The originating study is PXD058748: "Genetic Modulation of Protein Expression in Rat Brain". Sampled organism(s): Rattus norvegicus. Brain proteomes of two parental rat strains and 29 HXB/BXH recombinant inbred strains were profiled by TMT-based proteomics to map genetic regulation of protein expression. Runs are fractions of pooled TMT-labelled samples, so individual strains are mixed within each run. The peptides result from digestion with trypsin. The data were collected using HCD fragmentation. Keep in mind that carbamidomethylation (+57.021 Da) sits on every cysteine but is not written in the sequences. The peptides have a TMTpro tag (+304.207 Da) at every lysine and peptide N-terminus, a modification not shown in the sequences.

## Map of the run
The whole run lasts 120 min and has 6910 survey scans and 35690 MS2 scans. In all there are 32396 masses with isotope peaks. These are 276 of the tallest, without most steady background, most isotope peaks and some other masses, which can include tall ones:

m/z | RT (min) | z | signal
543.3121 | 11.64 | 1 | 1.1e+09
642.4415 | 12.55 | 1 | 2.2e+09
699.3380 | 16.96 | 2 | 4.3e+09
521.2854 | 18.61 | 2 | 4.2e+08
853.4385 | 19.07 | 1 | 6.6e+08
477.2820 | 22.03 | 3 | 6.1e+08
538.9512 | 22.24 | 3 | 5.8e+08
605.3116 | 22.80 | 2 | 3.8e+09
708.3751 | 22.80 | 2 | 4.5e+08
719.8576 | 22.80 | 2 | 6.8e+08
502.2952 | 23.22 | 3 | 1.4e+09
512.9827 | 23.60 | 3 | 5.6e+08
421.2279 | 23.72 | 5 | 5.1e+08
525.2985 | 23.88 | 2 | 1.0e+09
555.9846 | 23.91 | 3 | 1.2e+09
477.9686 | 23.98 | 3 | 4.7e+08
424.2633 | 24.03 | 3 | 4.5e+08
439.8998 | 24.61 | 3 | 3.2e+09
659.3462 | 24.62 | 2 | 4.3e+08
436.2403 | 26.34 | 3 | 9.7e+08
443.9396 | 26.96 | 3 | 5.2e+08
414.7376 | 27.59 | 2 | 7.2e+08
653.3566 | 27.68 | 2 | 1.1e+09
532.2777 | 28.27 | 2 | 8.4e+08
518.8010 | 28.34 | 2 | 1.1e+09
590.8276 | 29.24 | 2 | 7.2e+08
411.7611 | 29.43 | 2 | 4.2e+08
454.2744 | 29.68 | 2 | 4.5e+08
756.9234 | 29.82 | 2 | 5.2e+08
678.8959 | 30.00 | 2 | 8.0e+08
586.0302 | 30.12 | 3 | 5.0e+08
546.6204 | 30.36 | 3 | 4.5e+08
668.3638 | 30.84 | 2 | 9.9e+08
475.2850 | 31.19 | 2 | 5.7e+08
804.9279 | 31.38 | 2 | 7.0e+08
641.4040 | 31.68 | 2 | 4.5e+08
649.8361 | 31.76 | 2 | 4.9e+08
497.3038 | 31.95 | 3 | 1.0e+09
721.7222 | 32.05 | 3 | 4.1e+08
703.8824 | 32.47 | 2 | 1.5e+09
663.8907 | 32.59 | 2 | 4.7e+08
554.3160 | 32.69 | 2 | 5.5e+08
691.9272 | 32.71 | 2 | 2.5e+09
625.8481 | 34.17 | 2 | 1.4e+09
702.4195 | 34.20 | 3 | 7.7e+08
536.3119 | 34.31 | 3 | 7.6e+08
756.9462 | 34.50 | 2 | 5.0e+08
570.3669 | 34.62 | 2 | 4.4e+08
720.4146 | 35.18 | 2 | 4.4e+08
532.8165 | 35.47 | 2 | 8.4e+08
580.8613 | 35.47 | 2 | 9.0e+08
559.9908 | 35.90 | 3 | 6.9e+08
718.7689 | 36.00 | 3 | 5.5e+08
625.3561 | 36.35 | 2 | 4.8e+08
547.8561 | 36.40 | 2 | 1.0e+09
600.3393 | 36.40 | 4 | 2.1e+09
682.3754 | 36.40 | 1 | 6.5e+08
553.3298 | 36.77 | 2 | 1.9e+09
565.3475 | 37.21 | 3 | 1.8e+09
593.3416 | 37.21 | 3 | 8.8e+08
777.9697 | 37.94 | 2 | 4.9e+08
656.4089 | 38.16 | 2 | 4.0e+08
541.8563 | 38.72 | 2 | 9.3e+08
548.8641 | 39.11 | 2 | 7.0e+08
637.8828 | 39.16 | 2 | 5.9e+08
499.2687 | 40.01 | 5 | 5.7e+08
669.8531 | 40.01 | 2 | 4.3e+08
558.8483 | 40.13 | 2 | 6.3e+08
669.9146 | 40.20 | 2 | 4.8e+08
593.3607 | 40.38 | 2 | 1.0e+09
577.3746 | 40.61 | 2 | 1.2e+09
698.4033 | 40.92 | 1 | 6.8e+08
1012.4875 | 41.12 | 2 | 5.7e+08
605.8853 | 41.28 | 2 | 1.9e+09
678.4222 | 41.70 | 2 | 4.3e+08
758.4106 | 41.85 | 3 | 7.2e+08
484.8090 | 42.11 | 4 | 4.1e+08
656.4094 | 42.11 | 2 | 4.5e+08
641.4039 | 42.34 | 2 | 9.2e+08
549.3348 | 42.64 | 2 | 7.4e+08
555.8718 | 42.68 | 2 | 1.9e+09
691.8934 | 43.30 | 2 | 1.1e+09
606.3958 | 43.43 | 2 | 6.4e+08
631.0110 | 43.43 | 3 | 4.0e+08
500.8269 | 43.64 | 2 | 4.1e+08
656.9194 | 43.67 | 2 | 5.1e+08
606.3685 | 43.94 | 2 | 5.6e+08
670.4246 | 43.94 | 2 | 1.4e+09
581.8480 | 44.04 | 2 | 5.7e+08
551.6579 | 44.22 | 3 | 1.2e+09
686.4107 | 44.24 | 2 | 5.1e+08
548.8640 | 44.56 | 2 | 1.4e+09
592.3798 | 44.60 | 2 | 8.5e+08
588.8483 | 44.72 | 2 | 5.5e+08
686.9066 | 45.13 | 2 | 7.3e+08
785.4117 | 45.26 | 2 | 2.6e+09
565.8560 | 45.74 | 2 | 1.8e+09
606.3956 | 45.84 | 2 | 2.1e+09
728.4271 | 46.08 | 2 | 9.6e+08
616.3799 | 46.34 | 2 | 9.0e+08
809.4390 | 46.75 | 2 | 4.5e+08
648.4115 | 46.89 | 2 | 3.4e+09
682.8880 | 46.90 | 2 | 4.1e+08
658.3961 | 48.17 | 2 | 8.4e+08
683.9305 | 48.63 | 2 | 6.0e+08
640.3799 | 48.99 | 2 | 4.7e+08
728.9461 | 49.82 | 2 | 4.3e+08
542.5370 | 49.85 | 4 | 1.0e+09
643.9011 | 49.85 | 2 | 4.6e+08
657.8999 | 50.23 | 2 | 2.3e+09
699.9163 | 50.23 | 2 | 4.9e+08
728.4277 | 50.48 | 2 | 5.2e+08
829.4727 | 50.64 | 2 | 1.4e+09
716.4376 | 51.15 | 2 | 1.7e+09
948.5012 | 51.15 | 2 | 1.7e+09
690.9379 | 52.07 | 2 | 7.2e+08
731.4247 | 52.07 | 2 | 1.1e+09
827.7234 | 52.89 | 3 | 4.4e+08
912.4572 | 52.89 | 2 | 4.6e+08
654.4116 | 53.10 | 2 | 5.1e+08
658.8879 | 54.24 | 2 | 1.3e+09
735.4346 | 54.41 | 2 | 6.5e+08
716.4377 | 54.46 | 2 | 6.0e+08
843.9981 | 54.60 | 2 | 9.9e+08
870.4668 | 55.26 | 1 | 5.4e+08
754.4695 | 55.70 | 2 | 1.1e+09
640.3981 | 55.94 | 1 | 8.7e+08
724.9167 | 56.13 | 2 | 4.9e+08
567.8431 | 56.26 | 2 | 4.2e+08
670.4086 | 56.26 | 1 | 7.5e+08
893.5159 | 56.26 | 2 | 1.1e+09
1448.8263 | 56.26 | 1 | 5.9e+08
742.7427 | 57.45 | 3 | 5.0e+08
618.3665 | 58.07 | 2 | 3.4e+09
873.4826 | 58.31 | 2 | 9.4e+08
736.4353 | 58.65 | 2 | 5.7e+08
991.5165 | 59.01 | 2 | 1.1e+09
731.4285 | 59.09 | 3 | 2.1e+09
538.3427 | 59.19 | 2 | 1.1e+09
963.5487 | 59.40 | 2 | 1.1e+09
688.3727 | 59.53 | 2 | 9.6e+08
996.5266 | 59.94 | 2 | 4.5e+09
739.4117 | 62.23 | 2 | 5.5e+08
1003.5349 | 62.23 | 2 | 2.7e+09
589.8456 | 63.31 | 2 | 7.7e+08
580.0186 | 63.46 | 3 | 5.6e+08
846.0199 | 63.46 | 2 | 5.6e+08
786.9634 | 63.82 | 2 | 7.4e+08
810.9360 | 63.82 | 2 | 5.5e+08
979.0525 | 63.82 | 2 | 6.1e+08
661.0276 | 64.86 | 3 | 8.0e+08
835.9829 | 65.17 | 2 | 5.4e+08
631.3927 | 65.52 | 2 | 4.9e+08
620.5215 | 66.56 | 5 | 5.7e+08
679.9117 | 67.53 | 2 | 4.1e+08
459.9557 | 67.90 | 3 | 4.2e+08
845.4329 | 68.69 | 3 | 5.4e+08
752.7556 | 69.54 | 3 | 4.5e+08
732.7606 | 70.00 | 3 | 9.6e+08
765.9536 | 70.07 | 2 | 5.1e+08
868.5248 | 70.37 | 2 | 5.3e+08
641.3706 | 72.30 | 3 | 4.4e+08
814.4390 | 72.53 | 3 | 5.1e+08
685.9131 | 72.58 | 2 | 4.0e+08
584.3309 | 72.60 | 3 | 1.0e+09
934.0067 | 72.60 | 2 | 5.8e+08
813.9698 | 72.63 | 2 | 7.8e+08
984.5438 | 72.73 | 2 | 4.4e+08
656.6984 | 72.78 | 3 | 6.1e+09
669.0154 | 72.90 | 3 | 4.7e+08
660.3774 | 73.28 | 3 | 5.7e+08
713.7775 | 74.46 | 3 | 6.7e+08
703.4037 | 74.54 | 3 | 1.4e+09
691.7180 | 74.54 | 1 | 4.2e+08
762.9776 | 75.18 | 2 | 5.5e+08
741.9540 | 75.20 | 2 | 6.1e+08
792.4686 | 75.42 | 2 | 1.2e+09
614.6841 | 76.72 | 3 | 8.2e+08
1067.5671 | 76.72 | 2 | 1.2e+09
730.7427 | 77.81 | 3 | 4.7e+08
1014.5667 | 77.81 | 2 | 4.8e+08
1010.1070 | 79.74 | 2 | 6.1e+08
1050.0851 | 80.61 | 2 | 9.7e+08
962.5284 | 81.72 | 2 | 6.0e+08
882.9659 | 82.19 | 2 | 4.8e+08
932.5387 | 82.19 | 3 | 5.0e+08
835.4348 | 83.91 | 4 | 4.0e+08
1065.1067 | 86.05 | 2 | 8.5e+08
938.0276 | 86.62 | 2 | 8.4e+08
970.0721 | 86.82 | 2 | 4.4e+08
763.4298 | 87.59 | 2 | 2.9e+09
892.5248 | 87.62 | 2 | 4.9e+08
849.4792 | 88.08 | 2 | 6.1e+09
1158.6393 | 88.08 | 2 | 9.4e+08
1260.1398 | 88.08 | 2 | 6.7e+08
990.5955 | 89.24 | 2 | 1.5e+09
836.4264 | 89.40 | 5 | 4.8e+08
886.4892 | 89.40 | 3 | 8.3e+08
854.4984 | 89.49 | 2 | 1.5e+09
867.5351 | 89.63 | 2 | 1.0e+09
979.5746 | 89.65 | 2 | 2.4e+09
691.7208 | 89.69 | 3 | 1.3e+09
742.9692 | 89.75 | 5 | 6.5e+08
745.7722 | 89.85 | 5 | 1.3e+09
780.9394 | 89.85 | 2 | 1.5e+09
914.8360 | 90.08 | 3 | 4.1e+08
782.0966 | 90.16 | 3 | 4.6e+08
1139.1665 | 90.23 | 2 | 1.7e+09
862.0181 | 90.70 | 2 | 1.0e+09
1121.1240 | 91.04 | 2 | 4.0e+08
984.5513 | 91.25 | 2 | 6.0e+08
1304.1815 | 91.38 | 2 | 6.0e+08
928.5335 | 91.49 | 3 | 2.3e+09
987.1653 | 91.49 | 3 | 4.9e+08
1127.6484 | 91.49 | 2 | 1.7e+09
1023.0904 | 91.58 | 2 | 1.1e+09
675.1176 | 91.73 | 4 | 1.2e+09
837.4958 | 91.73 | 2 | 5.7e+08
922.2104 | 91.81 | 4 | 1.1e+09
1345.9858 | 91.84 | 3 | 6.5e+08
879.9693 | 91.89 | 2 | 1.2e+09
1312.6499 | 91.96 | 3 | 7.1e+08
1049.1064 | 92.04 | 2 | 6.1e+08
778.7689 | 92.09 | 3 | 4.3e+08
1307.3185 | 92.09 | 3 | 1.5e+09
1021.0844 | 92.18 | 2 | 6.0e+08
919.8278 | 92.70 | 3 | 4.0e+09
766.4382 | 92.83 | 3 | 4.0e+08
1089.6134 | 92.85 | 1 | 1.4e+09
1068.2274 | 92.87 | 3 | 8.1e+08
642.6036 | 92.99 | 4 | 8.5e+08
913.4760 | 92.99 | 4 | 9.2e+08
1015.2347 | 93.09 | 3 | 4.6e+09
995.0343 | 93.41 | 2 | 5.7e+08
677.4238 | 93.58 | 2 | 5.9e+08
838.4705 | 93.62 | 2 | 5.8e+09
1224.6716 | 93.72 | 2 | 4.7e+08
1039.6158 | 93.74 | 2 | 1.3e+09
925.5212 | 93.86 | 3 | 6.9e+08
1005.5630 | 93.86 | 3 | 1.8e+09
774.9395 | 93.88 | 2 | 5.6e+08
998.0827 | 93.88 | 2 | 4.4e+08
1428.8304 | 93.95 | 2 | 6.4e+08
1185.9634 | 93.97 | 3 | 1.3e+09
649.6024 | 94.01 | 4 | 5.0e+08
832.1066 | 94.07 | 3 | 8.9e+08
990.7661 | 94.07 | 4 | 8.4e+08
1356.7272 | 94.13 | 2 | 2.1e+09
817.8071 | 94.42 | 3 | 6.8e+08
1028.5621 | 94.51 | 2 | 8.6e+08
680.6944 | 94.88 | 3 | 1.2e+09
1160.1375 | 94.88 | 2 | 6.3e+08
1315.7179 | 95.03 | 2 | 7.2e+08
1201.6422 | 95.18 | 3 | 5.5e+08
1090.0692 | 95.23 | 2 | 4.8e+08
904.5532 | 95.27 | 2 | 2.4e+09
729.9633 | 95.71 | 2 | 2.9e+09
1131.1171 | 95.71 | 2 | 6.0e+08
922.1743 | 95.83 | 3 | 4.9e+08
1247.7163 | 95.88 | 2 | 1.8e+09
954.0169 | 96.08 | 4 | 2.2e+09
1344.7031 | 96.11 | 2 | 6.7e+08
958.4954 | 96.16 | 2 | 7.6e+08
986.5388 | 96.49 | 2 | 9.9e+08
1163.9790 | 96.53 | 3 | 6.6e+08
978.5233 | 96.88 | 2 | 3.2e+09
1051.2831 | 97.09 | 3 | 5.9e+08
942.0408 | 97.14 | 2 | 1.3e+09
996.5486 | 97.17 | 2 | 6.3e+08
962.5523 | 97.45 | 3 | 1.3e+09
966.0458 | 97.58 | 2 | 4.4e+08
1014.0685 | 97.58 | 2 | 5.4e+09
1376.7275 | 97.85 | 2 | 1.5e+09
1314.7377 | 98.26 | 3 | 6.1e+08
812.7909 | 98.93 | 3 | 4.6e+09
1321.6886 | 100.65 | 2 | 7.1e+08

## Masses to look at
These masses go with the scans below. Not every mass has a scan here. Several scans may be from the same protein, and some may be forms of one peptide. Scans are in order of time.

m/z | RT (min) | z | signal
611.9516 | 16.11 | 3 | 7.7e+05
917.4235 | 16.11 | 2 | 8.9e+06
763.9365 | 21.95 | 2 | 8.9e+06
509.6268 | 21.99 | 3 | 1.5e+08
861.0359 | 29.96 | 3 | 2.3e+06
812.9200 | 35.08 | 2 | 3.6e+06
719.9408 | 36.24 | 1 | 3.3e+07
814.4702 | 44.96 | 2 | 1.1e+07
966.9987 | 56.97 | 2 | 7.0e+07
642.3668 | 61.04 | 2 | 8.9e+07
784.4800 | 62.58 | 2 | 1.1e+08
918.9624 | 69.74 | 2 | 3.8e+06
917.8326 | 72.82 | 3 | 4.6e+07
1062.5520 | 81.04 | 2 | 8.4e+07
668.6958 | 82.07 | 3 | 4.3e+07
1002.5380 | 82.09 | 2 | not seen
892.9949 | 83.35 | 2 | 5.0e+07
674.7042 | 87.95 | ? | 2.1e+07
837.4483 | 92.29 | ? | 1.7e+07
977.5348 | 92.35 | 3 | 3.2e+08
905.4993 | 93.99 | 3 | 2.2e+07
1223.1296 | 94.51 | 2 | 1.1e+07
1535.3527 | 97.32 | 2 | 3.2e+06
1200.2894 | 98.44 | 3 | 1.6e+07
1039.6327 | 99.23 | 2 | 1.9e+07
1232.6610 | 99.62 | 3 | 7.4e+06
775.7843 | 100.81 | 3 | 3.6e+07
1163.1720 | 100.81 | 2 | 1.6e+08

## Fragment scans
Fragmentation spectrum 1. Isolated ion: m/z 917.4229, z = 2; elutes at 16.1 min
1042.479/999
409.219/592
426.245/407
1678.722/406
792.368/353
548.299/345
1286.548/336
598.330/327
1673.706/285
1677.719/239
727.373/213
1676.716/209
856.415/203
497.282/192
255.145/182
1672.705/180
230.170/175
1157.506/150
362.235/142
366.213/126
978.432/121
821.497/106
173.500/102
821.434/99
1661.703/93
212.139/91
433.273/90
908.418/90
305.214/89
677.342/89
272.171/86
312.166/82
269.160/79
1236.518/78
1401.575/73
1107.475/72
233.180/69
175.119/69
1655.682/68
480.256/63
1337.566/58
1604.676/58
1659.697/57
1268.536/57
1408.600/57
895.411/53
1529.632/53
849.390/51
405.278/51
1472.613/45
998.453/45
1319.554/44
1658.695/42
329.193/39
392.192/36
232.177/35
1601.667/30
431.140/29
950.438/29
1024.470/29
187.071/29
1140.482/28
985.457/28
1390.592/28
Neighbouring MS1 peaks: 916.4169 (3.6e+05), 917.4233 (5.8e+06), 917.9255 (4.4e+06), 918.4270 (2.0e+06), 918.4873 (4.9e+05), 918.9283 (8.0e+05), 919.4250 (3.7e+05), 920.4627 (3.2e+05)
Hits:
1. GADEDGEEETAPGPR	99%
From: Protein tweety homolog (Ttyh3, A0A0G2K0W3)
Peaks accounted for:
- y1, 175.119
- internal AD, 187.071
- y2-NH3, 255.145
- y2, 272.171
- intact tag, 305.214
- y3-NH3, 312.166
- y3, 329.193
- b1, 362.235
- a2, 405.278
- y4-NH3, 409.219
- y4, 426.245
- internal ADED, 431.140
- b2, 433.273
- y5-NH3, 480.256
- y5, 497.282
- b3, 548.299
- y6, 598.330
- b4, 677.342
- y7, 727.373
- b5, 792.368
- b6, 849.390
- y8, 856.415
- precursor-H2O^2, 908.418
- a7, 950.438
- b7, 978.432
- y9, 985.457
- y10-H2O, 1024.470
- y10, 1042.479
- b8, 1107.475
- y11-NH3, 1140.482
- y11, 1157.506
- b9, 1236.518
- y12-H2O, 1268.536
- y12, 1286.548
- b10-H2O, 1319.554
- b10, 1337.566
- b11-H2O, 1390.592
- y13, 1401.575
- b11, 1408.600
- y14, 1472.613

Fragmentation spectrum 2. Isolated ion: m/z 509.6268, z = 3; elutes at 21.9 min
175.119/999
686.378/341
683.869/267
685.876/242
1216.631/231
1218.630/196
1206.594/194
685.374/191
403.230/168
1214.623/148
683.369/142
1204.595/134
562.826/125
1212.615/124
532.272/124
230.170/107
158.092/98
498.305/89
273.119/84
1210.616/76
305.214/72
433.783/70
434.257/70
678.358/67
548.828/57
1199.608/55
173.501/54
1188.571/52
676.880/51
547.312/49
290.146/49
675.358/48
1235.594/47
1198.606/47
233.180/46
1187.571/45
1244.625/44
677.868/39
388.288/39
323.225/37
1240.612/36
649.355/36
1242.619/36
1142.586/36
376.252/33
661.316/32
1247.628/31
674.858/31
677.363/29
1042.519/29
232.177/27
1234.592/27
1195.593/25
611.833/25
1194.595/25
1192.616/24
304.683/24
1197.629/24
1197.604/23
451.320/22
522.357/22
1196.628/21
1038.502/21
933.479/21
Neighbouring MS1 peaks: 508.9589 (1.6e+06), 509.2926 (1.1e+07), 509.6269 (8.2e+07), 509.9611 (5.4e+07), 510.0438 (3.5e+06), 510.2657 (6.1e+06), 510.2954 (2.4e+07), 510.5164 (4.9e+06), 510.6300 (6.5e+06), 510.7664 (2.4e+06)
Hits:
1. EKEELDR	60%
2. EKEEIDR	40%
From: Hsp90 co-chaperone Cdc37 (Cdc37, Q63692) (or a close relative)
Fragments explained for the leading candidate:
- y1-NH3, 158.092
- y1, 175.119
- y2-NH3, 273.119
- y2, 290.146
- intact tag, 305.214
- y3, 403.230
- b2^2, 433.783
- b1, 434.257
- b3^2, 498.305
- y4, 532.272
- y6^2, 547.312
- b4^2, 562.826
- y5, 661.316
- b6^2, 676.880

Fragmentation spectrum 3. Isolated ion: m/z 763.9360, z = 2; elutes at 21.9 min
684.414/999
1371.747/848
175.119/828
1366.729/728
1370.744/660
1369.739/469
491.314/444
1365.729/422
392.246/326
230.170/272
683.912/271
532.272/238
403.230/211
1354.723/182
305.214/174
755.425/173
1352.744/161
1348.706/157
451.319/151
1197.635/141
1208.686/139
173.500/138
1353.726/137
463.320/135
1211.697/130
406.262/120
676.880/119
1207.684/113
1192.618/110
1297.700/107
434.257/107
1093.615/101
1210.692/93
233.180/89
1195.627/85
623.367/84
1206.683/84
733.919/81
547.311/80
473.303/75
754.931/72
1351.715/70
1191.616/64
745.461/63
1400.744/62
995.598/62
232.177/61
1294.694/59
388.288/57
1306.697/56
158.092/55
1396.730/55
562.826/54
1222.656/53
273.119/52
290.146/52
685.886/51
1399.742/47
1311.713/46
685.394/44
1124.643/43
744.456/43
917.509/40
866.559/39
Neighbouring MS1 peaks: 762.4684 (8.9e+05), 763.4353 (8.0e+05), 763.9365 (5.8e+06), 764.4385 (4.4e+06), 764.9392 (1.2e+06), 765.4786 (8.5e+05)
Hits:
1. EKEELDR	60%
2. EKEEIDR	40%
From: Hsp90 co-chaperone Cdc37 (Cdc37, Q63692) (or a close relative)
Fragments explained for the leading candidate:
- y1-NH3, 158.092
- y1, 175.119
- y2-NH3, 273.119
- y2, 290.146
- intact tag, 305.214
- y3, 403.230
- a1, 406.262
- b1, 434.257
- y4, 532.272
- y6^2, 547.311
- b4^2, 562.826
- b6^2, 676.880
- precursor-H2O^2, 754.931
- precursor-NH3^2, 755.425
- b2, 866.559
- b3, 995.598
- y6, 1093.615
- b4, 1124.643
- b6, 1352.744

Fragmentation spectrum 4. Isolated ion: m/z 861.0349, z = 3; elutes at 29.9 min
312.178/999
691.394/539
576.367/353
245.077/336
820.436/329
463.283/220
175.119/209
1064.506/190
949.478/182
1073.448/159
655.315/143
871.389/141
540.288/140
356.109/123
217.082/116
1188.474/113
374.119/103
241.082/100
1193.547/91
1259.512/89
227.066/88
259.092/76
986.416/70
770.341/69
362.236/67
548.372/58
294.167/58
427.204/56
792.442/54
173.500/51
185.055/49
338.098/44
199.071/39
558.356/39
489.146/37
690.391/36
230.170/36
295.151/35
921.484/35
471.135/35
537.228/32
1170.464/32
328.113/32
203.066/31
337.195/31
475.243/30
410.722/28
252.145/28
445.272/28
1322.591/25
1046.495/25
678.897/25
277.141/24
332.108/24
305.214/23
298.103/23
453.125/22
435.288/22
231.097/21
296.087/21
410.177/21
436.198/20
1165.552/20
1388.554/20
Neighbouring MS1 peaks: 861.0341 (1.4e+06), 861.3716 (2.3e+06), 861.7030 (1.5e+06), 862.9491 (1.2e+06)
Hits:
1. GTLDEEDEEADSDTDDIDHR	99%
From: GPN-loop GTPase (Gpn1, A0A8I6ATM7)
Peaks accounted for:
- y1, 175.119
- internal DS-H2O, 185.055
- internal DT-H2O, 199.071
- internal DS, 203.066
- internal DT, 217.082
- internal DE-H2O, 227.066
- internal EE-CO, 231.097
- internal EE-H2O, 241.082
- internal DE, 245.077
- internal EE, 259.092
- y2-H2O, 294.167
- y2-NH3, 295.151
- intact tag, 305.214
- y2, 312.178
- internal DTD, 332.108
- internal DEE-H2O, 356.109
- b1, 362.236
- internal DEE, 374.119
- y3-NH3, 410.177
- y3, 427.204
- a2, 435.288
- y7^2, 436.198
- b2-H2O, 445.272
- b2, 463.283
- internal DEED, 489.146
- y9^2, 537.228
- y4, 540.288
- a3, 548.372
- b3-H2O, 558.356
- b3, 576.367
- y5, 655.315
- b4, 691.394
- y6, 770.341
- a5, 792.442
- b5, 820.436
- y7, 871.389
- a6, 921.484
- b6, 949.478
- y8, 986.416
- b7-H2O, 1046.495
- b7, 1064.506
- y9, 1073.448
- a8, 1165.552
- y10-H2O, 1170.464
- y10, 1188.474
- b8, 1193.547
- y11, 1259.512
- b9, 1322.591
- y12, 1388.554

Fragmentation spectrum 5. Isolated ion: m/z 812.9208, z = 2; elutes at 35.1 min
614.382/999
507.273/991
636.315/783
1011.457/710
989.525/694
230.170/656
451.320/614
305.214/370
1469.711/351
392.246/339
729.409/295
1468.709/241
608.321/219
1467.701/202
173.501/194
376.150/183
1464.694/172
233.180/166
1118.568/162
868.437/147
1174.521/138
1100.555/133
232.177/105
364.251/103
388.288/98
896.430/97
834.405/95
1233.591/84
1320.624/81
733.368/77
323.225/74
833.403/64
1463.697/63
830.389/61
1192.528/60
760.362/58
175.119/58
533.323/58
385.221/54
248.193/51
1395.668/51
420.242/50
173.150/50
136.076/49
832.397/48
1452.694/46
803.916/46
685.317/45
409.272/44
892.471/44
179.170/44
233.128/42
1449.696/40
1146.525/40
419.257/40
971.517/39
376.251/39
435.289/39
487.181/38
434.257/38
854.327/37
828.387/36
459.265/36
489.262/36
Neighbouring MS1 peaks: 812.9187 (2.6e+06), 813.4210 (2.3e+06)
Hits:
1. SDEPYDYK	99%
From: Kynurenine--oxoglutarate transaminase 3 (Kyat3, Q58FK9)
Peaks accounted for:
- immonium Y, 136.076
- intact tag, 305.214
- a1, 364.251
- internal PYD, 376.150
- b1, 392.246
- y1, 451.320
- b2-H2O, 489.262
- b2, 507.273
- a3, 608.321
- y2, 614.382
- b3, 636.315
- y3, 729.409
- b4, 733.368
- precursor-H2O^2, 803.916
- a5, 868.437
- y4, 892.471
- b5, 896.430
- y5-H2O, 971.517
- y5, 989.525
- b6, 1011.457
- y6-H2O, 1100.555
- y6, 1118.568
- a7, 1146.525
- b7, 1174.521
- y7, 1233.591

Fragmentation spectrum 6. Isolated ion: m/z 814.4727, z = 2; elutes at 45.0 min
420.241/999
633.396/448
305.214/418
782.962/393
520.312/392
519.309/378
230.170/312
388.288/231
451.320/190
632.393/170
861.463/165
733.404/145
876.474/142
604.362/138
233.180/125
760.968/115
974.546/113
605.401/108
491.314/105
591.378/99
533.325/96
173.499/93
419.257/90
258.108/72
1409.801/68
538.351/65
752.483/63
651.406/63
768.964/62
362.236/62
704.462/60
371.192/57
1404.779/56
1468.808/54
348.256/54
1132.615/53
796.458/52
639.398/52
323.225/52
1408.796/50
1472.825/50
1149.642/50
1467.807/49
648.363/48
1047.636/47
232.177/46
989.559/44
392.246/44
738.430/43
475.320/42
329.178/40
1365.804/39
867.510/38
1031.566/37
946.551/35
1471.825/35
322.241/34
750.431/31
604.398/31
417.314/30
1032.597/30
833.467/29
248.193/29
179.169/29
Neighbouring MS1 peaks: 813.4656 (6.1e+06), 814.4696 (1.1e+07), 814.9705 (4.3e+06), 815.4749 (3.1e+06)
Hits:
1. NTQLDLTSK	90%
From: Acylglycerol kinase, mitochondrial (Agk, D3Z9L0)
Peaks accounted for:
- intact tag, 305.214
- b1, 419.257
- y1, 451.320
- y2, 538.351
- y3, 639.398
- b3, 648.363
- y4, 752.483
- y5, 867.510
- b5, 876.474
- b6, 989.559

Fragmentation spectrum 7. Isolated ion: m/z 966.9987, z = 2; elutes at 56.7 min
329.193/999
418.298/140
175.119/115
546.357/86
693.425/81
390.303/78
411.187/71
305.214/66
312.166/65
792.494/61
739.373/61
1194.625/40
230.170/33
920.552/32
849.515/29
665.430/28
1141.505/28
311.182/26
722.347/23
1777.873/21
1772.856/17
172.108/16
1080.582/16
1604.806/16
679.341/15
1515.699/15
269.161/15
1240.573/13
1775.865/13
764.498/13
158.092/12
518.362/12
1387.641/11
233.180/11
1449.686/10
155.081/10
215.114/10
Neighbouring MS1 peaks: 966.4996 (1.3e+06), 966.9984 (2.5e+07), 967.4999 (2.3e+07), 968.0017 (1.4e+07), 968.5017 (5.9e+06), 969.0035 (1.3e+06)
Hits:
1. IQFVGACNPPTDPGR	99%
From: Cytoplasmic dynein 1 heavy chain 1 (Dync1h1, P38650)
Peaks accounted for:
- internal PG, 155.081
- y1-NH3, 158.092
- y1, 175.119
- y2-NH3, 215.114
- intact tag, 305.214
- y3-H2O, 311.182
- y3-NH3, 312.166
- y3, 329.193
- a1, 390.303
- internal PPTD, 411.187
- b1, 418.298
- a2, 518.362
- b2, 546.357
- a3, 665.430
- b3, 693.425
- y7-NH3, 722.347
- y7, 739.373
- a4, 764.498
- b4, 792.494
- b5, 849.515
- b6, 920.552
- b7, 1080.582
- y11, 1141.505
- b8, 1194.625
- y12, 1240.573
- y13, 1387.641
- y14, 1515.699
- b12, 1604.806

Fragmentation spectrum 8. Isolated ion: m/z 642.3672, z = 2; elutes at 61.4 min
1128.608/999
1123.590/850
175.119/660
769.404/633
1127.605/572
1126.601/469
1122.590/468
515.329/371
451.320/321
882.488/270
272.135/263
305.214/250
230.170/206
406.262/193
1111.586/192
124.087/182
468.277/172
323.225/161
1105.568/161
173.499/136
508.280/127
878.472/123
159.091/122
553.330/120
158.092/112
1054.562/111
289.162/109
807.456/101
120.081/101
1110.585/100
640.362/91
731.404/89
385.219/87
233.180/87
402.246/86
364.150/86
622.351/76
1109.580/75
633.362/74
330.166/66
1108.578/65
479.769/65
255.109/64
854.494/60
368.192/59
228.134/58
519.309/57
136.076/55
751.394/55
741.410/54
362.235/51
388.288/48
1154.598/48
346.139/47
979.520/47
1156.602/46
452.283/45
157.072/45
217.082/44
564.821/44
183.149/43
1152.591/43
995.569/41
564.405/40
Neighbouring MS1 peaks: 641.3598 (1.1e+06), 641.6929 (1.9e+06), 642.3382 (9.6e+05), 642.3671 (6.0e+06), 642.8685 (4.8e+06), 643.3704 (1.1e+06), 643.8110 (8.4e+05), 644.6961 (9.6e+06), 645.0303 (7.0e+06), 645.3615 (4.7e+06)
Hits:
1. TFSEILNR	99%
From: Cytoplasmic dynein 1 heavy chain 1 (Dync1h1, P38650)
Peaks accounted for:
- immonium F, 120.081
- y1-NH3, 158.092
- y1, 175.119
- y2-NH3, 272.135
- y2, 289.162
- intact tag, 305.214
- internal SEI, 330.166
- internal FSE-H2O, 346.139
- internal FSE, 364.150
- y3-NH3, 385.219
- y3, 402.246
- b1, 406.262
- y4, 515.329
- b2, 553.330
- b3-H2O, 622.351
- precursor-H2O^2, 633.362
- b3, 640.362
- y6, 731.404
- a4, 741.410
- b4-H2O, 751.394
- b4, 769.404
- a5, 854.494
- y7, 878.472
- b5, 882.488
- b6, 995.569

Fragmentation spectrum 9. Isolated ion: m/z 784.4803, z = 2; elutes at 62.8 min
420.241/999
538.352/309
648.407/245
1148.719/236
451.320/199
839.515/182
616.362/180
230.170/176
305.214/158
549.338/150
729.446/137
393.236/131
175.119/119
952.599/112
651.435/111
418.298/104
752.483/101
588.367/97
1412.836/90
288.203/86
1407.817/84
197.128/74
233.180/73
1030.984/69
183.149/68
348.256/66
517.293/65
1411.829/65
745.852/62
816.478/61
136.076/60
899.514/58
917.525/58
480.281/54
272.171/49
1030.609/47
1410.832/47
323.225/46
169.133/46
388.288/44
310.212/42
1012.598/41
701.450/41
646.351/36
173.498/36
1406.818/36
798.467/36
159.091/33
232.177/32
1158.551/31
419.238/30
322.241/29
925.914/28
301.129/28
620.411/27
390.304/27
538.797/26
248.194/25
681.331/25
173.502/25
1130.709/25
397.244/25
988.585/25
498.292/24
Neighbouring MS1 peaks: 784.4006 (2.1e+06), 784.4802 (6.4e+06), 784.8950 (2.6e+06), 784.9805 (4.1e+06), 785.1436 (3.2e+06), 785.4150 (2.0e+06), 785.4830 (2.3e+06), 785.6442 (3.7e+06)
Hits:
1. DPVLSTISK	99%
From: Gamma-aminobutyric acid receptor subunit alpha-2 (Gabra2, P23576)
Peaks accounted for:
- internal PV-CO, 169.133
- internal PV, 197.128
- intact tag, 305.214
- internal PVL, 310.212
- internal PVLS, 397.244
- b1, 420.241
- y1, 451.320
- internal PVLST, 498.292
- b2, 517.293
- y2, 538.352
- a3, 588.367
- b3, 616.362
- y3, 651.435
- a4, 701.450
- b4, 729.446
- y4, 752.483
- b5-H2O, 798.467
- b5, 816.478
- y5, 839.515
- b6-H2O, 899.514
- b6, 917.525
- y6, 952.599
- b7-H2O, 1012.598
- b7, 1030.609
- y8-H2O, 1130.709
- y8, 1148.719

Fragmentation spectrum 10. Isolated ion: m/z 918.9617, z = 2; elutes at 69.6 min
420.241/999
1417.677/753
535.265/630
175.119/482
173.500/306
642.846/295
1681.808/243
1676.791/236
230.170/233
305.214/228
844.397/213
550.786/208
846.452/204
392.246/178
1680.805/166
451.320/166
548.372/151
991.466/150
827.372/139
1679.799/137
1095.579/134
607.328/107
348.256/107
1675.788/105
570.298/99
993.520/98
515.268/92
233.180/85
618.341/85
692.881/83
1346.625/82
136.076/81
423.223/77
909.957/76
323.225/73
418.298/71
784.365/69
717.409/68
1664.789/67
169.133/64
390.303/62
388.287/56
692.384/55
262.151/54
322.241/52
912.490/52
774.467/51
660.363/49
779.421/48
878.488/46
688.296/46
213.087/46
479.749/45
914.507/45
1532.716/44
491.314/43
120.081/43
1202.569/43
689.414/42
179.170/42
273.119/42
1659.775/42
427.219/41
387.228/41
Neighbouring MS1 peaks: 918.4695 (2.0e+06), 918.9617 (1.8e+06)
Hits:
1. DPTVEFPPDLCSR	99%
From: Cytoplasmic dynein 1 heavy chain 1 (Dync1h1, P38650)
Peaks accounted for:
- immonium F, 120.081
- y1, 175.119
- internal PD, 213.087
- y2, 262.151
- intact tag, 305.214
- a1, 392.246
- b1, 420.241
- internal PPDL, 423.223
- internal PTVE, 427.219
- y4, 535.265
- b3, 618.341
- a4, 689.414
- b4, 717.409
- y7-NH3, 827.372
- y7, 844.397
- b5, 846.452
- precursor-H2O^2, 909.957
- y8, 991.466
- b6, 993.520
- y12, 1417.677

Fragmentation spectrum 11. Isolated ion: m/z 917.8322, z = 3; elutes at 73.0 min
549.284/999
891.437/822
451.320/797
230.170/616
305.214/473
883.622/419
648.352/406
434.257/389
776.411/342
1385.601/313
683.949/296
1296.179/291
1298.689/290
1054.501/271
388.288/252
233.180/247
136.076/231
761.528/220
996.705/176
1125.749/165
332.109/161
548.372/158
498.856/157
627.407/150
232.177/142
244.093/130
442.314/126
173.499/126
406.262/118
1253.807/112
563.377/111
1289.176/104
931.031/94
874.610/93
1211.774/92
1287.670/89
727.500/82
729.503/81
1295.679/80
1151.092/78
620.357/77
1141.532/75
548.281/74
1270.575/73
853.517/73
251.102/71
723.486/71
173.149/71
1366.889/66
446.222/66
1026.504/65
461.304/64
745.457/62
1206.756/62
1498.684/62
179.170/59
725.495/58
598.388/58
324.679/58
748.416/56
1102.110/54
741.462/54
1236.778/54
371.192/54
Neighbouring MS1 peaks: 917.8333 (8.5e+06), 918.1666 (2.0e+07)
Hits:
1. EDVQDYSEDLQEIKK	99%
From: Mitochondrial proton/calcium exchanger protein (Letm1, Q5XIN6)
Peaks accounted for:
- immonium Y, 136.076
- internal QD, 244.093
- internal YS, 251.102
- intact tag, 305.214
- internal SED, 332.109
- internal LQE, 371.192
- a1, 406.262
- b1, 434.257
- y2^2, 442.314
- y1, 451.320
- y3^2, 498.856
- b2, 549.284
- y4^2, 563.377
- a3, 620.357
- y5^2, 627.407
- b3, 648.352
- y6^2, 683.949
- y7^2, 741.462
- a4, 748.416
- b4, 776.411
- y2, 883.622
- b5, 891.437
- y10^2, 931.031
- y3, 996.705
- a6, 1026.504
- b6, 1054.501
- y13^2, 1102.110
- y4, 1125.749
- b7, 1141.532
- b14^2, 1151.092
- y5-NH3, 1236.778
- y5, 1253.807
- b8, 1270.575
- y6, 1366.889
- b9, 1385.601
- b10, 1498.684

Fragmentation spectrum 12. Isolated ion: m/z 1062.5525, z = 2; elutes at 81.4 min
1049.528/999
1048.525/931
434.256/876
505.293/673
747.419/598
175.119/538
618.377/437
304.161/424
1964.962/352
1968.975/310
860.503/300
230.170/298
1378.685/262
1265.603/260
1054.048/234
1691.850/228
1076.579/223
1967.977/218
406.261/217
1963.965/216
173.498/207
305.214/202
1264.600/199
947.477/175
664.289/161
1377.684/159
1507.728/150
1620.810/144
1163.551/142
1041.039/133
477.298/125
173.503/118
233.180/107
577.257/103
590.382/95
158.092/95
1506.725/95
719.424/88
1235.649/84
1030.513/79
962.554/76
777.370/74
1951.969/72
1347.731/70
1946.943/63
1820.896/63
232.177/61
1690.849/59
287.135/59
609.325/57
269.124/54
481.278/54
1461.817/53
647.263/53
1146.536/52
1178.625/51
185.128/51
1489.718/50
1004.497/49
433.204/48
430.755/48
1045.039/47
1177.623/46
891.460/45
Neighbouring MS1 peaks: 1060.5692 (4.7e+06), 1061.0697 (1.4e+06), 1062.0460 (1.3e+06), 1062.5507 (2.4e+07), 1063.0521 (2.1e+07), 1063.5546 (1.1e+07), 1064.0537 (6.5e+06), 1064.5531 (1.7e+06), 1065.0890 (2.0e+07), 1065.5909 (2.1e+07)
Hits:
1. EALELTDTGLLSGSEER	99%
From: Cytoplasmic dynein 1 heavy chain 1 (Dync1h1, P38650)
Peaks accounted for:
- y1-NH3, 158.092
- y1, 175.119
- internal AL, 185.128
- y2-NH3, 287.135
- y2, 304.161
- intact tag, 305.214
- a1, 406.261
- y3, 433.204
- b1, 434.256
- a2, 477.298
- b2, 505.293
- y5, 577.257
- a3, 590.382
- b3, 618.377
- y6-NH3, 647.263
- y6, 664.289
- a4, 719.424
- b4, 747.419
- y7, 777.370
- b5, 860.503
- y9, 947.477
- y10-H2O, 1030.513
- y10, 1048.525
- y10 M+1, 1049.528
- b7, 1076.579
- y11-NH3, 1146.536
- y11, 1163.551
- b8, 1177.623
- b8 M+1, 1178.625
- y12, 1264.600
- y12 M+1, 1265.603
- b10, 1347.731
- y13, 1377.684
- y13 M+1, 1378.685
- y14, 1506.725
- y14 M+1, 1507.728
- y16, 1690.849

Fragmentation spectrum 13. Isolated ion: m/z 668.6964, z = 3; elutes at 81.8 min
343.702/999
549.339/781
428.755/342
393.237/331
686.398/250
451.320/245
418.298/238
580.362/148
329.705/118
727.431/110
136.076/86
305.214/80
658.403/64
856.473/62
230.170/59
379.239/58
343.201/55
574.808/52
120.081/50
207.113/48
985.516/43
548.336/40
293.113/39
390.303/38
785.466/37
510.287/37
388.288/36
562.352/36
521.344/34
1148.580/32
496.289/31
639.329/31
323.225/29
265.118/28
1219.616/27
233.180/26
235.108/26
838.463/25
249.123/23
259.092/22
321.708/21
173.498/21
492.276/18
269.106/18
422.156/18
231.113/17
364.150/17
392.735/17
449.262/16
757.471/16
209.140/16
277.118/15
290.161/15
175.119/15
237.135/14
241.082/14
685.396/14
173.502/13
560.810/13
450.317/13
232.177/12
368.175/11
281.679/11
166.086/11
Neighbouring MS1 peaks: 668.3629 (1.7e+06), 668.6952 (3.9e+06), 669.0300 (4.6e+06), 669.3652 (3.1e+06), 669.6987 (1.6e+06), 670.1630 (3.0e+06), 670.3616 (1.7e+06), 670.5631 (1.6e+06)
Hits:
1. LMHVAYEEFEK	99%
From: Cytoplasmic dynein 1 heavy chain 1 (Dync1h1, P38650)
Peaks accounted for:
- immonium F, 120.081
- immonium Y, 136.076
- internal AY-CO, 207.113
- internal HV-CO, 209.140
- internal AY, 235.108
- internal HV, 237.135
- internal EE-H2O, 241.082
- internal EF-CO, 249.123
- internal EE, 259.092
- internal YE-CO, 265.118
- internal MH, 269.106
- internal EF, 277.118
- y2-H2O^2, 281.679
- internal YE, 293.113
- intact tag, 305.214
- b3^2, 343.702
- internal AYE, 364.150
- internal MHV, 368.175
- a1, 390.303
- b4^2, 393.237
- b1, 418.298
- internal YEE, 422.156
- b5^2, 428.755
- y1, 451.320
- b6^2, 510.287
- a2, 521.344
- b2, 549.339
- y2-H2O, 562.352
- b7^2, 574.808
- y2, 580.362
- b8^2, 639.329
- a3, 658.403
- b3, 686.398
- y3, 727.431
- a4, 757.471
- b4, 785.466
- y4-H2O, 838.463
- y4, 856.473
- y5, 985.516
- y6, 1148.580
- y7, 1219.616

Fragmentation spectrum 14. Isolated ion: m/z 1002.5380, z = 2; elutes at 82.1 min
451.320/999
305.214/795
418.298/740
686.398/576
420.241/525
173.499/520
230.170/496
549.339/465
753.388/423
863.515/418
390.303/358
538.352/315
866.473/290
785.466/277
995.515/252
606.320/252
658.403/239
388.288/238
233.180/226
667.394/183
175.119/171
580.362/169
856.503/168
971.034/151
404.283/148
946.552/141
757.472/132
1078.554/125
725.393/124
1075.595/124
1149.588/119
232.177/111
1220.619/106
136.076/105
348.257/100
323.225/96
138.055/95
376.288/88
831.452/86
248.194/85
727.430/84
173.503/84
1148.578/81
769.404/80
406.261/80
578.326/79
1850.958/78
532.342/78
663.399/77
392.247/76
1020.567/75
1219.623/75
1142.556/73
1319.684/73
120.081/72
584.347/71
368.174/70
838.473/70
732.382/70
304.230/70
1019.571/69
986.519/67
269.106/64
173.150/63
Same neutral mass as scan 13, in a different charge state and at about the same time. Shared peaks include scan 13's b2, b3, b4, y1, y2, y3, y6 and y7.
Hits:
1. LMHVAYEEFEK	99%
From: Cytoplasmic dynein 1 heavy chain 1 (Dync1h1, P38650)
Peaks accounted for:
- immonium F, 120.081
- immonium Y, 136.076
- intact tag, 305.214
- internal MHV, 368.174
- a1, 390.303
- b1, 418.298
- y1, 451.320
- b2, 549.339
- y2, 580.362
- a3, 658.403
- b3, 686.398
- y3, 727.430
- a4, 757.472
- b4, 785.466
- b5, 856.503
- b6, 1019.571
- b6 M+1, 1020.567
- y6, 1148.578
- y7, 1219.623
- y7 M+1, 1220.619

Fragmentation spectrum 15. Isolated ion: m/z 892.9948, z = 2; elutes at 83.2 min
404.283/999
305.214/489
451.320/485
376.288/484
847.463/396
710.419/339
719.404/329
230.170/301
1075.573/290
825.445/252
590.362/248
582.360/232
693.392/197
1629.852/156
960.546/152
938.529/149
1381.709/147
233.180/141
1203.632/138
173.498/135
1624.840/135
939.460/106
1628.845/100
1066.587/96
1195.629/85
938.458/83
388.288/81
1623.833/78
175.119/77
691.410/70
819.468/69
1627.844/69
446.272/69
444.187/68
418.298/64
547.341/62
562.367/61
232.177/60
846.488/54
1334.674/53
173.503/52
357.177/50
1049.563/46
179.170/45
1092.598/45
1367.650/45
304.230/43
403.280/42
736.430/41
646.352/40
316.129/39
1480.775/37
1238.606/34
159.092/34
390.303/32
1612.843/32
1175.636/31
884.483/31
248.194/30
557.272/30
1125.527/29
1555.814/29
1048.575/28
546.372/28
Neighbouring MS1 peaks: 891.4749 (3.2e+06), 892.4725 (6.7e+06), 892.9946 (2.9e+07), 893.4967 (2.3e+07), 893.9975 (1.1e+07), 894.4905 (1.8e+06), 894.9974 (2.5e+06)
Hits:
1. VWEQIDQMK	99%
From: Cytoplasmic dynein 1 heavy chain 1 (Dync1h1, P38650)
Peaks accounted for:
- immonium W, 159.092
- intact tag, 305.214
- internal WE, 316.129
- internal QID, 357.177
- a1, 376.288
- b1, 404.283
- internal WEQ, 444.187
- y1, 451.320
- internal WEQI, 557.272
- a2, 562.367
- y2, 582.360
- b2, 590.362
- a3, 691.410
- y3-NH3, 693.392
- y3, 710.419
- b3, 719.404
- a4, 819.468
- y4, 825.445
- b4, 847.463
- precursor-NH3^2, 884.483
- y5, 938.529
- b5, 960.546
- y6-H2O, 1048.575
- y6-NH3, 1049.563
- y6, 1066.587
- b6, 1075.573
- a7, 1175.636
- y7, 1195.629
- b7, 1203.632
- b8, 1334.674
- y8, 1381.709

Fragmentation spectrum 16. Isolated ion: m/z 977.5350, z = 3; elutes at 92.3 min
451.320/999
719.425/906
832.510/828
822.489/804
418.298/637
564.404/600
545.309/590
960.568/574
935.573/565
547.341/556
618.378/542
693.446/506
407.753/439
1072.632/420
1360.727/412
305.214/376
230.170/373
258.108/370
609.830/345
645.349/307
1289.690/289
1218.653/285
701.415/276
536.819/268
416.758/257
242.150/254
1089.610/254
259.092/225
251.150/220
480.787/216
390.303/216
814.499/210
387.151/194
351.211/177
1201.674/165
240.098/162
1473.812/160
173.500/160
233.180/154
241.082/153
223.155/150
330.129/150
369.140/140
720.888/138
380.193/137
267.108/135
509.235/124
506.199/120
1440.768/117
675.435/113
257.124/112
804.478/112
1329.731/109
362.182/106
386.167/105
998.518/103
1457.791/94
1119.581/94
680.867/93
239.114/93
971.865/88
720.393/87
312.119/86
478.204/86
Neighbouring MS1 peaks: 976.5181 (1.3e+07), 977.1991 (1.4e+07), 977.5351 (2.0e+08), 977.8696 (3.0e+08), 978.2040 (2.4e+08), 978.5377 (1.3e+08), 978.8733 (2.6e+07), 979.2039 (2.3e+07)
Hits:
1. LEATLQEEAAIQQEHLEELK	99%
From: Mitochondrial proton/calcium exchanger protein (Letm1, Q5XIN6)
Peaks accounted for:
- internal HL-CO, 223.155
- internal EH-CO, 239.114
- internal QE-H2O, 240.098
- internal EE-H2O, 241.082
- internal LQ, 242.150
- internal HL, 251.150
- internal QQ, 257.124
- internal QE, 258.108
- internal EE, 259.092
- internal EH, 267.108
- intact tag, 305.214
- internal EEA-H2O, 312.119
- internal EEA, 330.129
- internal EHL-H2O, 362.182
- internal QEE-H2O, 369.140
- internal EHL, 380.193
- internal QQE, 386.167
- internal QEE, 387.151
- a1, 390.303
- b1, 418.298
- y1, 451.320
- internal EHLE, 509.235
- y6^2, 536.819
- b2, 547.341
- y2, 564.404
- b3, 618.378
- y3-H2O, 675.435
- y3, 693.446
- b4-H2O, 701.415
- b4, 719.425
- y9-H2O^2, 720.393
- y9-NH3^2, 720.888
- y4-H2O, 804.478
- b5-H2O, 814.499
- y4, 822.489
- b5, 832.510
- y5, 935.573
- b6, 960.568
- precursor-NH3^3, 971.865
- b15^2, 998.518
- y6, 1072.632
- b7, 1089.610
- b17^2, 1119.581
- y7, 1201.674
- b8, 1218.653
- b9, 1289.690
- y8, 1329.731
- b10, 1360.727
- y9-NH3, 1440.768
- y9, 1457.791
- b11, 1473.812

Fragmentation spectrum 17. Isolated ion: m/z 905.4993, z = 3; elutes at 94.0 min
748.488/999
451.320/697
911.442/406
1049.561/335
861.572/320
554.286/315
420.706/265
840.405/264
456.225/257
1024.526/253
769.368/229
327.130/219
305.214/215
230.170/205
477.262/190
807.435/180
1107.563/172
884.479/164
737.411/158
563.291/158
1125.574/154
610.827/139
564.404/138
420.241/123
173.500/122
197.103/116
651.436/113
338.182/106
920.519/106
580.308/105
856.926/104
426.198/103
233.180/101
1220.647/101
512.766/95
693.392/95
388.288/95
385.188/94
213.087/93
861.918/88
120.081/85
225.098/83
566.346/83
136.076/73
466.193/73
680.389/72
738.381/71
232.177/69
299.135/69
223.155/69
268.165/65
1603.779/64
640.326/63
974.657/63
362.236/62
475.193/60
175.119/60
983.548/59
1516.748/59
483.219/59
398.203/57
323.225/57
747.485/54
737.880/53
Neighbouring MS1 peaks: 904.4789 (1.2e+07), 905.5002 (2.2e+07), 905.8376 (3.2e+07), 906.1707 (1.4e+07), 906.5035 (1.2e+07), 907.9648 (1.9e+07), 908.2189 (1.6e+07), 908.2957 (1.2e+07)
Hits:
1. GDYEAALTIYDSHILPSLK	99%
From: Tetratricopeptide repeat protein 38 (Ttc38, D4ACL2)
Peaks accounted for:
- immonium Y, 136.076
- internal SH-CO, 197.103
- internal SH, 225.098
- intact tag, 305.214
- internal SHI, 338.182
- b1, 362.236
- y1, 451.320
- b2, 477.262
- y2, 564.404
- b3, 640.326
- y3, 651.436
- y4, 748.488
- b4, 769.368
- b5, 840.405
- y5, 861.572
- b13-H2O^2, 861.918
- b6, 911.442
- y6, 974.657
- b7, 1024.526
- b8-H2O, 1107.563
- b8, 1125.574
- b9-H2O, 1220.647
- b11, 1516.748
- b12, 1603.779
Probable co-eluting peptide: GMSLNLEPDNVGVVVFGNDK, charge 3, m/z 904.82; its peaks: y2 566.346, b3 580.308, y3 680.389, b4 693.392, y4 737.411, b5 807.435, y5 884.479, b6 920.519, y6 983.548, b7 1049.561

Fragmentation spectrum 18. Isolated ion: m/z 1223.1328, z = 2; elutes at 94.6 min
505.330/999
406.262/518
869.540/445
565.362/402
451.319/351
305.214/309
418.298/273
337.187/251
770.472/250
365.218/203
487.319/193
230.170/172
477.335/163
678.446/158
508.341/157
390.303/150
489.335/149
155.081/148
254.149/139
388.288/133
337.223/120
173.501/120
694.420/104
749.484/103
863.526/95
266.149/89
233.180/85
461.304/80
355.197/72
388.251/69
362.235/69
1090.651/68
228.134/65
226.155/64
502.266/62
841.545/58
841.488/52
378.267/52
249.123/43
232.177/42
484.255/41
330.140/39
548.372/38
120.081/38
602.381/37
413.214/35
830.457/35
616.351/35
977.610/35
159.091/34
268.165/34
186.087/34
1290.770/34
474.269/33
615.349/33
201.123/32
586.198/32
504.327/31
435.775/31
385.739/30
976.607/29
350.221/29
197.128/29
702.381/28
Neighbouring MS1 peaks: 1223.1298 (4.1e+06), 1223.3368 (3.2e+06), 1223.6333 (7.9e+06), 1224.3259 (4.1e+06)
Hits:
1. IAPEDEDTVGSWFWGK	90%
From: G-protein coupled receptor-associated sorting protein 1 (Gprasp1, Q920R4)
Peaks accounted for:
- immonium F, 120.081
- immonium W, 159.091
- intact tag, 305.214
- a1, 390.303
- b1, 418.298
- y1, 451.319
- b2, 489.335
- y2, 508.341
- y3, 694.420
- b5, 830.457
- y4, 841.488

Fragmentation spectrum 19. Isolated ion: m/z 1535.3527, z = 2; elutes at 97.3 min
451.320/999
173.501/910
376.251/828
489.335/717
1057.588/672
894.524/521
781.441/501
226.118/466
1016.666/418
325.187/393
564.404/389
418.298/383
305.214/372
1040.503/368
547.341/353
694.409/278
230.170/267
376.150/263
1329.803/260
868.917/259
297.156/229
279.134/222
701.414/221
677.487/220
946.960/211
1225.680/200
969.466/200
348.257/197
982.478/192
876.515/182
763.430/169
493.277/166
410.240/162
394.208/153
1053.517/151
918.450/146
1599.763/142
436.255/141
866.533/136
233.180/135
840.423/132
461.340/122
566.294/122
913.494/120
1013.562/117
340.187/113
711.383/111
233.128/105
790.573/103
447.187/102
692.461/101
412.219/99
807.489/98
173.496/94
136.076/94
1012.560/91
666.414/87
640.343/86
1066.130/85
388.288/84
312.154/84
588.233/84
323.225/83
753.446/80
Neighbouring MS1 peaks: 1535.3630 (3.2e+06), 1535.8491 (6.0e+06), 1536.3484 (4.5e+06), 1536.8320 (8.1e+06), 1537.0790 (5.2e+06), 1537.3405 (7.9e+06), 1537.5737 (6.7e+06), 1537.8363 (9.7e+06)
Hits:
1. ALPDM(ox)EVVGLNFSSATTPELLLK	90%
From: Cytoplasmic dynein 1 heavy chain 1 (Dync1h1, P38650)
Peaks accounted for:
- intact tag, 305.214
- internal PEL, 340.187
- a1, 348.257
- internal M(ox)EV, 376.150
- b1, 376.251
- y1, 451.320
- a2, 461.340
- b2, 489.335
- y2, 564.404
- internal PDM(ox)EV, 588.233
- y3, 677.487
- b4, 701.414
- y4, 790.573
- b6-CH4SO, 913.494
- b7-CH4SO, 1012.560
- y6, 1016.666

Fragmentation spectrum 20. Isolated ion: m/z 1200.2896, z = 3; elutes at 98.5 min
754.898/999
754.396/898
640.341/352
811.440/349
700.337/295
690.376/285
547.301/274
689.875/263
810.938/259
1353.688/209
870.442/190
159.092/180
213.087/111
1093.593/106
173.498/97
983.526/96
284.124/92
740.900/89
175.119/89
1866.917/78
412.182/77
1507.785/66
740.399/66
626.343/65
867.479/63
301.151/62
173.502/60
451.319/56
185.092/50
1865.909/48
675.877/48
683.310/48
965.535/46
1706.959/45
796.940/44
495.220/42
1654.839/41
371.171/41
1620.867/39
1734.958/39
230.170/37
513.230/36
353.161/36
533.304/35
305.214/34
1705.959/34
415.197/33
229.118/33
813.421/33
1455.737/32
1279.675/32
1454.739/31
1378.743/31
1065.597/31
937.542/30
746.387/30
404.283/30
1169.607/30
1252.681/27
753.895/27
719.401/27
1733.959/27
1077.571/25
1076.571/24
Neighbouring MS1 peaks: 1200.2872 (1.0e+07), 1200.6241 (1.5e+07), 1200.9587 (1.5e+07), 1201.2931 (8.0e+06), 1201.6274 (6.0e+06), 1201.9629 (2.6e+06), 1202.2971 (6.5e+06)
Hits:
1. REEFVQWVELLPDAQTPSWLGLPNNAER	99%
From: Cytoplasmic dynein 1 heavy chain 1 (Dync1h1, P38650)
Peaks accounted for:
- immonium W, 159.092
- y1, 175.119
- internal PS, 185.092
- internal PD, 213.087
- internal VE, 229.118
- internal PDA, 284.124
- internal AQT, 301.151
- intact tag, 305.214
- internal PSW-H2O, 353.161
- internal PSW, 371.171
- internal PDAQ, 412.182
- internal WVE, 415.197
- internal PDAQT, 513.230
- b6^2, 547.301
- b7^2, 640.341
- y6-NH3, 683.310
- b8^2, 689.875
- b8^2 M+1, 690.376
- y6, 700.337
- b3, 719.401
- b9^2, 754.396
- b9^2 M+1, 754.898
- b10^2, 810.938
- b10^2 M+1, 811.440
- y7, 813.421
- b11^2, 867.479
- y8, 870.442
- a5, 937.542
- b5, 965.535
- y9, 983.526
- a6, 1065.597
- b6-NH3, 1076.571
- b6-NH3 M+1, 1077.571
- b6, 1093.593
- y10, 1169.607
- b7, 1279.675
- y12, 1353.688
- b8, 1378.743
- y13, 1454.739
- y13 M+1, 1455.737
- b9, 1507.785
- b10, 1620.867
- a11, 1705.959
- a11 M+1, 1706.959
- b11, 1733.959
- b11 M+1, 1734.958
- y17, 1865.909
- y17 M+1, 1866.917

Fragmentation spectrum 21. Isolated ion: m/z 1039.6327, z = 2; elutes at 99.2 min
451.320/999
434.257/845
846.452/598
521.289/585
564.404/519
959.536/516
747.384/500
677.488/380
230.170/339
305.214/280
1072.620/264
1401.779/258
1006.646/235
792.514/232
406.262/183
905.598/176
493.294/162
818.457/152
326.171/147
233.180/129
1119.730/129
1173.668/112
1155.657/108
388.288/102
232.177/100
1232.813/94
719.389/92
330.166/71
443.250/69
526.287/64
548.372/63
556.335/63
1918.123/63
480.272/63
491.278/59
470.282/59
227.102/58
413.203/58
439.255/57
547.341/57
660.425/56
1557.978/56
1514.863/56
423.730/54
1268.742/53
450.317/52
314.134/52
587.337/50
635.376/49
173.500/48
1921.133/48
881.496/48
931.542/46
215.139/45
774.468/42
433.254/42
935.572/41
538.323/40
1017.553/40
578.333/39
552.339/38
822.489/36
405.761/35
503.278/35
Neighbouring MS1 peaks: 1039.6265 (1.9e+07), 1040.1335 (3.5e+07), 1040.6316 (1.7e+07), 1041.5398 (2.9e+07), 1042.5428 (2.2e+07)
Hits:
1. ESPEVLLTLDILK	99%
From: Cytoplasmic dynein 1 heavy chain 1 (Dync1h1, P38650)
Peaks accounted for:
- internal LT, 215.139
- internal PE, 227.102
- intact tag, 305.214
- internal SPE, 314.134
- internal PEV, 326.171
- internal TLD, 330.166
- a1, 406.262
- internal SPEV, 413.203
- b1, 434.257
- internal PEVL, 439.255
- internal LTLD, 443.250
- y1, 451.320
- a2, 493.294
- b2-H2O, 503.278
- b2, 521.289
- internal PEVLL, 552.339
- y2, 564.404
- y3, 677.488
- a4, 719.389
- b4, 747.384
- y4, 792.514
- a5, 818.457
- b5, 846.452
- y5, 905.598
- a6, 931.542
- b6, 959.536
- y6, 1006.646
- b7, 1072.620
- y7, 1119.730
- b8-H2O, 1155.657
- b8, 1173.668
- y8, 1232.813
- b9-H2O, 1268.742
- b10, 1401.779
- b11, 1514.863
- y11, 1557.978

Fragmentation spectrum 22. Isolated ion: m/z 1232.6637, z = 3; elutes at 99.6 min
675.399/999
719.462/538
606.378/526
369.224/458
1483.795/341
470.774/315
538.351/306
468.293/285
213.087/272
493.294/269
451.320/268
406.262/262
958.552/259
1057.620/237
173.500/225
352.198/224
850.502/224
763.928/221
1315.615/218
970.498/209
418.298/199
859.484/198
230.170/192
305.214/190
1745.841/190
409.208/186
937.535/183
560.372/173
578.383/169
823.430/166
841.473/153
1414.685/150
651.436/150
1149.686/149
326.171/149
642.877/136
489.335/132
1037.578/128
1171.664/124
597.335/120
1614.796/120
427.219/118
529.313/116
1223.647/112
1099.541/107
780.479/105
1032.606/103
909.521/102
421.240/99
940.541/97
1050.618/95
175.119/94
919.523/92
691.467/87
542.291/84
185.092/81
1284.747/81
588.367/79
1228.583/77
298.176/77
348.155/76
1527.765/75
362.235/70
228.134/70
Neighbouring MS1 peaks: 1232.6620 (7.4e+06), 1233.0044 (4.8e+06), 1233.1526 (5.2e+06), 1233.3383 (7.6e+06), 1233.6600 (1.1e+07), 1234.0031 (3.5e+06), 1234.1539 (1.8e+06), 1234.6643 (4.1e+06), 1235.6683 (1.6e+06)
Hits:
1. LAADPSVVNLGQGFPDITLPSYVQEELSK	90%
From: Kynurenine--oxoglutarate transaminase 3 (Kyat3, Q58FK9)
Peaks accounted for:
- internal LPS, 298.176
- intact tag, 305.214
- internal PDI, 326.171
- internal PSY, 348.155
- b1, 418.298
- internal PDIT, 427.219
- y1, 451.320
- b2, 489.335
- y2, 538.351
- b3, 560.372
- y3, 651.436
- b4, 675.399
- y4, 780.479
- b6-H2O, 841.473
- b6, 859.484
- y5, 909.521
- b7-H2O, 940.541
- b7, 958.552
- y6, 1037.578
- b8, 1057.620
- b9, 1171.664
- b10, 1284.747
- y10, 1483.795
Probable co-eluting peptide: TSLIMSLVSEEFPEEVPPR, charge 2, m/z 1232.65; its peaks: y1 175.119, y3 369.224, y4 468.293, b2 493.294, y5 597.335, b3 606.378, b4 719.462, y7 823.430, b5 850.502, b6 937.535, y8 970.498, b7 1050.618, y9 1099.541, b8 1149.686, y10 1228.583, y11 1315.615, y12 1414.685, y13 1527.765, y14 1614.796, y15 1745.841

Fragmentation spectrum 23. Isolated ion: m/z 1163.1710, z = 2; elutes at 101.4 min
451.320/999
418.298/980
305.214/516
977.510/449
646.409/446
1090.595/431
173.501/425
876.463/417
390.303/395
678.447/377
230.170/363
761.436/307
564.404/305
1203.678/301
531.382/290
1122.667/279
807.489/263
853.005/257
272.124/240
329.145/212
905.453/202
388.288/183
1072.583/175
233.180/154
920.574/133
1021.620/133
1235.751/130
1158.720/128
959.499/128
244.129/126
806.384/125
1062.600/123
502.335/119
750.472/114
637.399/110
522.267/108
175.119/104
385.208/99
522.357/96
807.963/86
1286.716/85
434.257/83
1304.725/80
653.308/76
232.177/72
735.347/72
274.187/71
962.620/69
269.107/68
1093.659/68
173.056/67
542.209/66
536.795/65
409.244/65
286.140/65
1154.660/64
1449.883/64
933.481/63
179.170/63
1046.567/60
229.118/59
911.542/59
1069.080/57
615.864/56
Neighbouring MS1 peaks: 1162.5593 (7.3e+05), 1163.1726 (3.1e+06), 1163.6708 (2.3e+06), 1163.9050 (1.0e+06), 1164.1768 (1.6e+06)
Hits:
1. ILDDDTIITTLENLK	99%
From: Cytoplasmic dynein 1 heavy chain 1 (Dync1h1, P38650)
Peaks accounted for:
- internal LD, 229.118
- intact tag, 305.214
- a1, 390.303
- b1, 418.298
- y1, 451.320
- b2, 531.382
- y2, 564.404
- b3, 646.409
- y3, 678.447
- b4, 761.436
- y4, 807.489
- b5, 876.463
- y5, 920.574
- b6-H2O, 959.499
- b6, 977.510
- y6, 1021.620
- a7, 1062.600
- b7-H2O, 1072.583
- b7, 1090.595
- y7, 1122.667
- precursor-NH3^2, 1154.660
- b8, 1203.678
- y8, 1235.751
- b9-H2O, 1286.716
- b9, 1304.725
- y10, 1449.883

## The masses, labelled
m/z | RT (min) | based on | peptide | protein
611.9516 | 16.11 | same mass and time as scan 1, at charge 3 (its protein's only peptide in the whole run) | GADEDGEEETAPGPR | Ttyh3 (rests on one peptide)
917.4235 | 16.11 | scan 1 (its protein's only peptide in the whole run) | GADEDGEEETAPGPR | Ttyh3 (rests on one peptide)
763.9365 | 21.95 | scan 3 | EKEELDR (I or L uncertain) | Cdc37 (or a close relative)
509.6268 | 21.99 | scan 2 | EKEELDR (I or L uncertain) | Cdc37 (or a close relative)
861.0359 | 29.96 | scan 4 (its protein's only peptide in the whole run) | GTLDEEDEEADSDTDDIDHR | Gpn1 (rests on one peptide)
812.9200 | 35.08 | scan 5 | SDEPYDYK | Kyat3
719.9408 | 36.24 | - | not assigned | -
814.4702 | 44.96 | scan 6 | NTQLDLTSK | Agk
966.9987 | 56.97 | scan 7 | IQFVGACNPPTDPGR | Dync1h1
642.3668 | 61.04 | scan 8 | TFSEILNR | Dync1h1
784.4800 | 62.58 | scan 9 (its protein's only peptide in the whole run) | DPVLSTISK | Gabra2 (rests on one peptide)
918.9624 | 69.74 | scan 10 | DPTVEFPPDLCSR | Dync1h1
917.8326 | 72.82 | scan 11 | EDVQDYSEDLQEIKK | Letm1
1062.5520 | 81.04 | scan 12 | EALELTDTGLLSGSEER | Dync1h1
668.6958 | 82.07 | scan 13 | LMHVAYEEFEK | Dync1h1
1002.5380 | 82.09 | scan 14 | LMHVAYEEFEK | Dync1h1
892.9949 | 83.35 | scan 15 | VWEQIDQMK | Dync1h1
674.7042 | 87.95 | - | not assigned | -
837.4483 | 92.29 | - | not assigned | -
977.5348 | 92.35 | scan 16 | LEATLQEEAAIQQEHLEELK | Letm1
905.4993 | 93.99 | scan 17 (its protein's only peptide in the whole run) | GDYEAALTIYDSHILPSLK | Ttc38 (rests on one peptide)
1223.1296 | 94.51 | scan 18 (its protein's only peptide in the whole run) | IAPEDEDTVGSWFWGK | Gprasp1 (rests on one peptide)
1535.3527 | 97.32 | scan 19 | ALPDM(ox)EVVGLNFSSATTPELLLK | Dync1h1
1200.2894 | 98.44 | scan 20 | REEFVQWVELLPDAQTPSWLGLPNNAER | Dync1h1
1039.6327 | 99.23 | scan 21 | ESPEVLLTLDILK | Dync1h1
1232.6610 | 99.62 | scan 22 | LAADPSVVNLGQGFPDITLPSYVQEELSK | Kyat3
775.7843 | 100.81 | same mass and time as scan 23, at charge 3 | ILDDDTIITTLENLK | Dync1h1
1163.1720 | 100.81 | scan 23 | ILDDDTIITTLENLK | Dync1h1

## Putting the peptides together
- Scans 5 and 22: 2 peptides of Kynurenine--oxoglutarate transaminase 3 (Kyat3, Q58FK9). These scans cover residues 59-87 and 389-396 of its 454 residues.
- Scans 7, 8, 10, 12, 13, 14, 15, 19, 20, 21 and 23: 10 peptides of Cytoplasmic dynein 1 heavy chain 1 (Dync1h1, P38650). These scans cover residues 291-303, 399-409, 871-878, 1300-1316, 1337-1345, 2609-2631, 2704-2718, 3681-3693, 3758-3772 and 4300-4327 of its 4644 residues.
- Scans 11 and 16: 2 peptides of Mitochondrial proton/calcium exchanger protein (Letm1, Q5XIN6). These scans cover residues 465-484 and 573-587 of its 739 residues.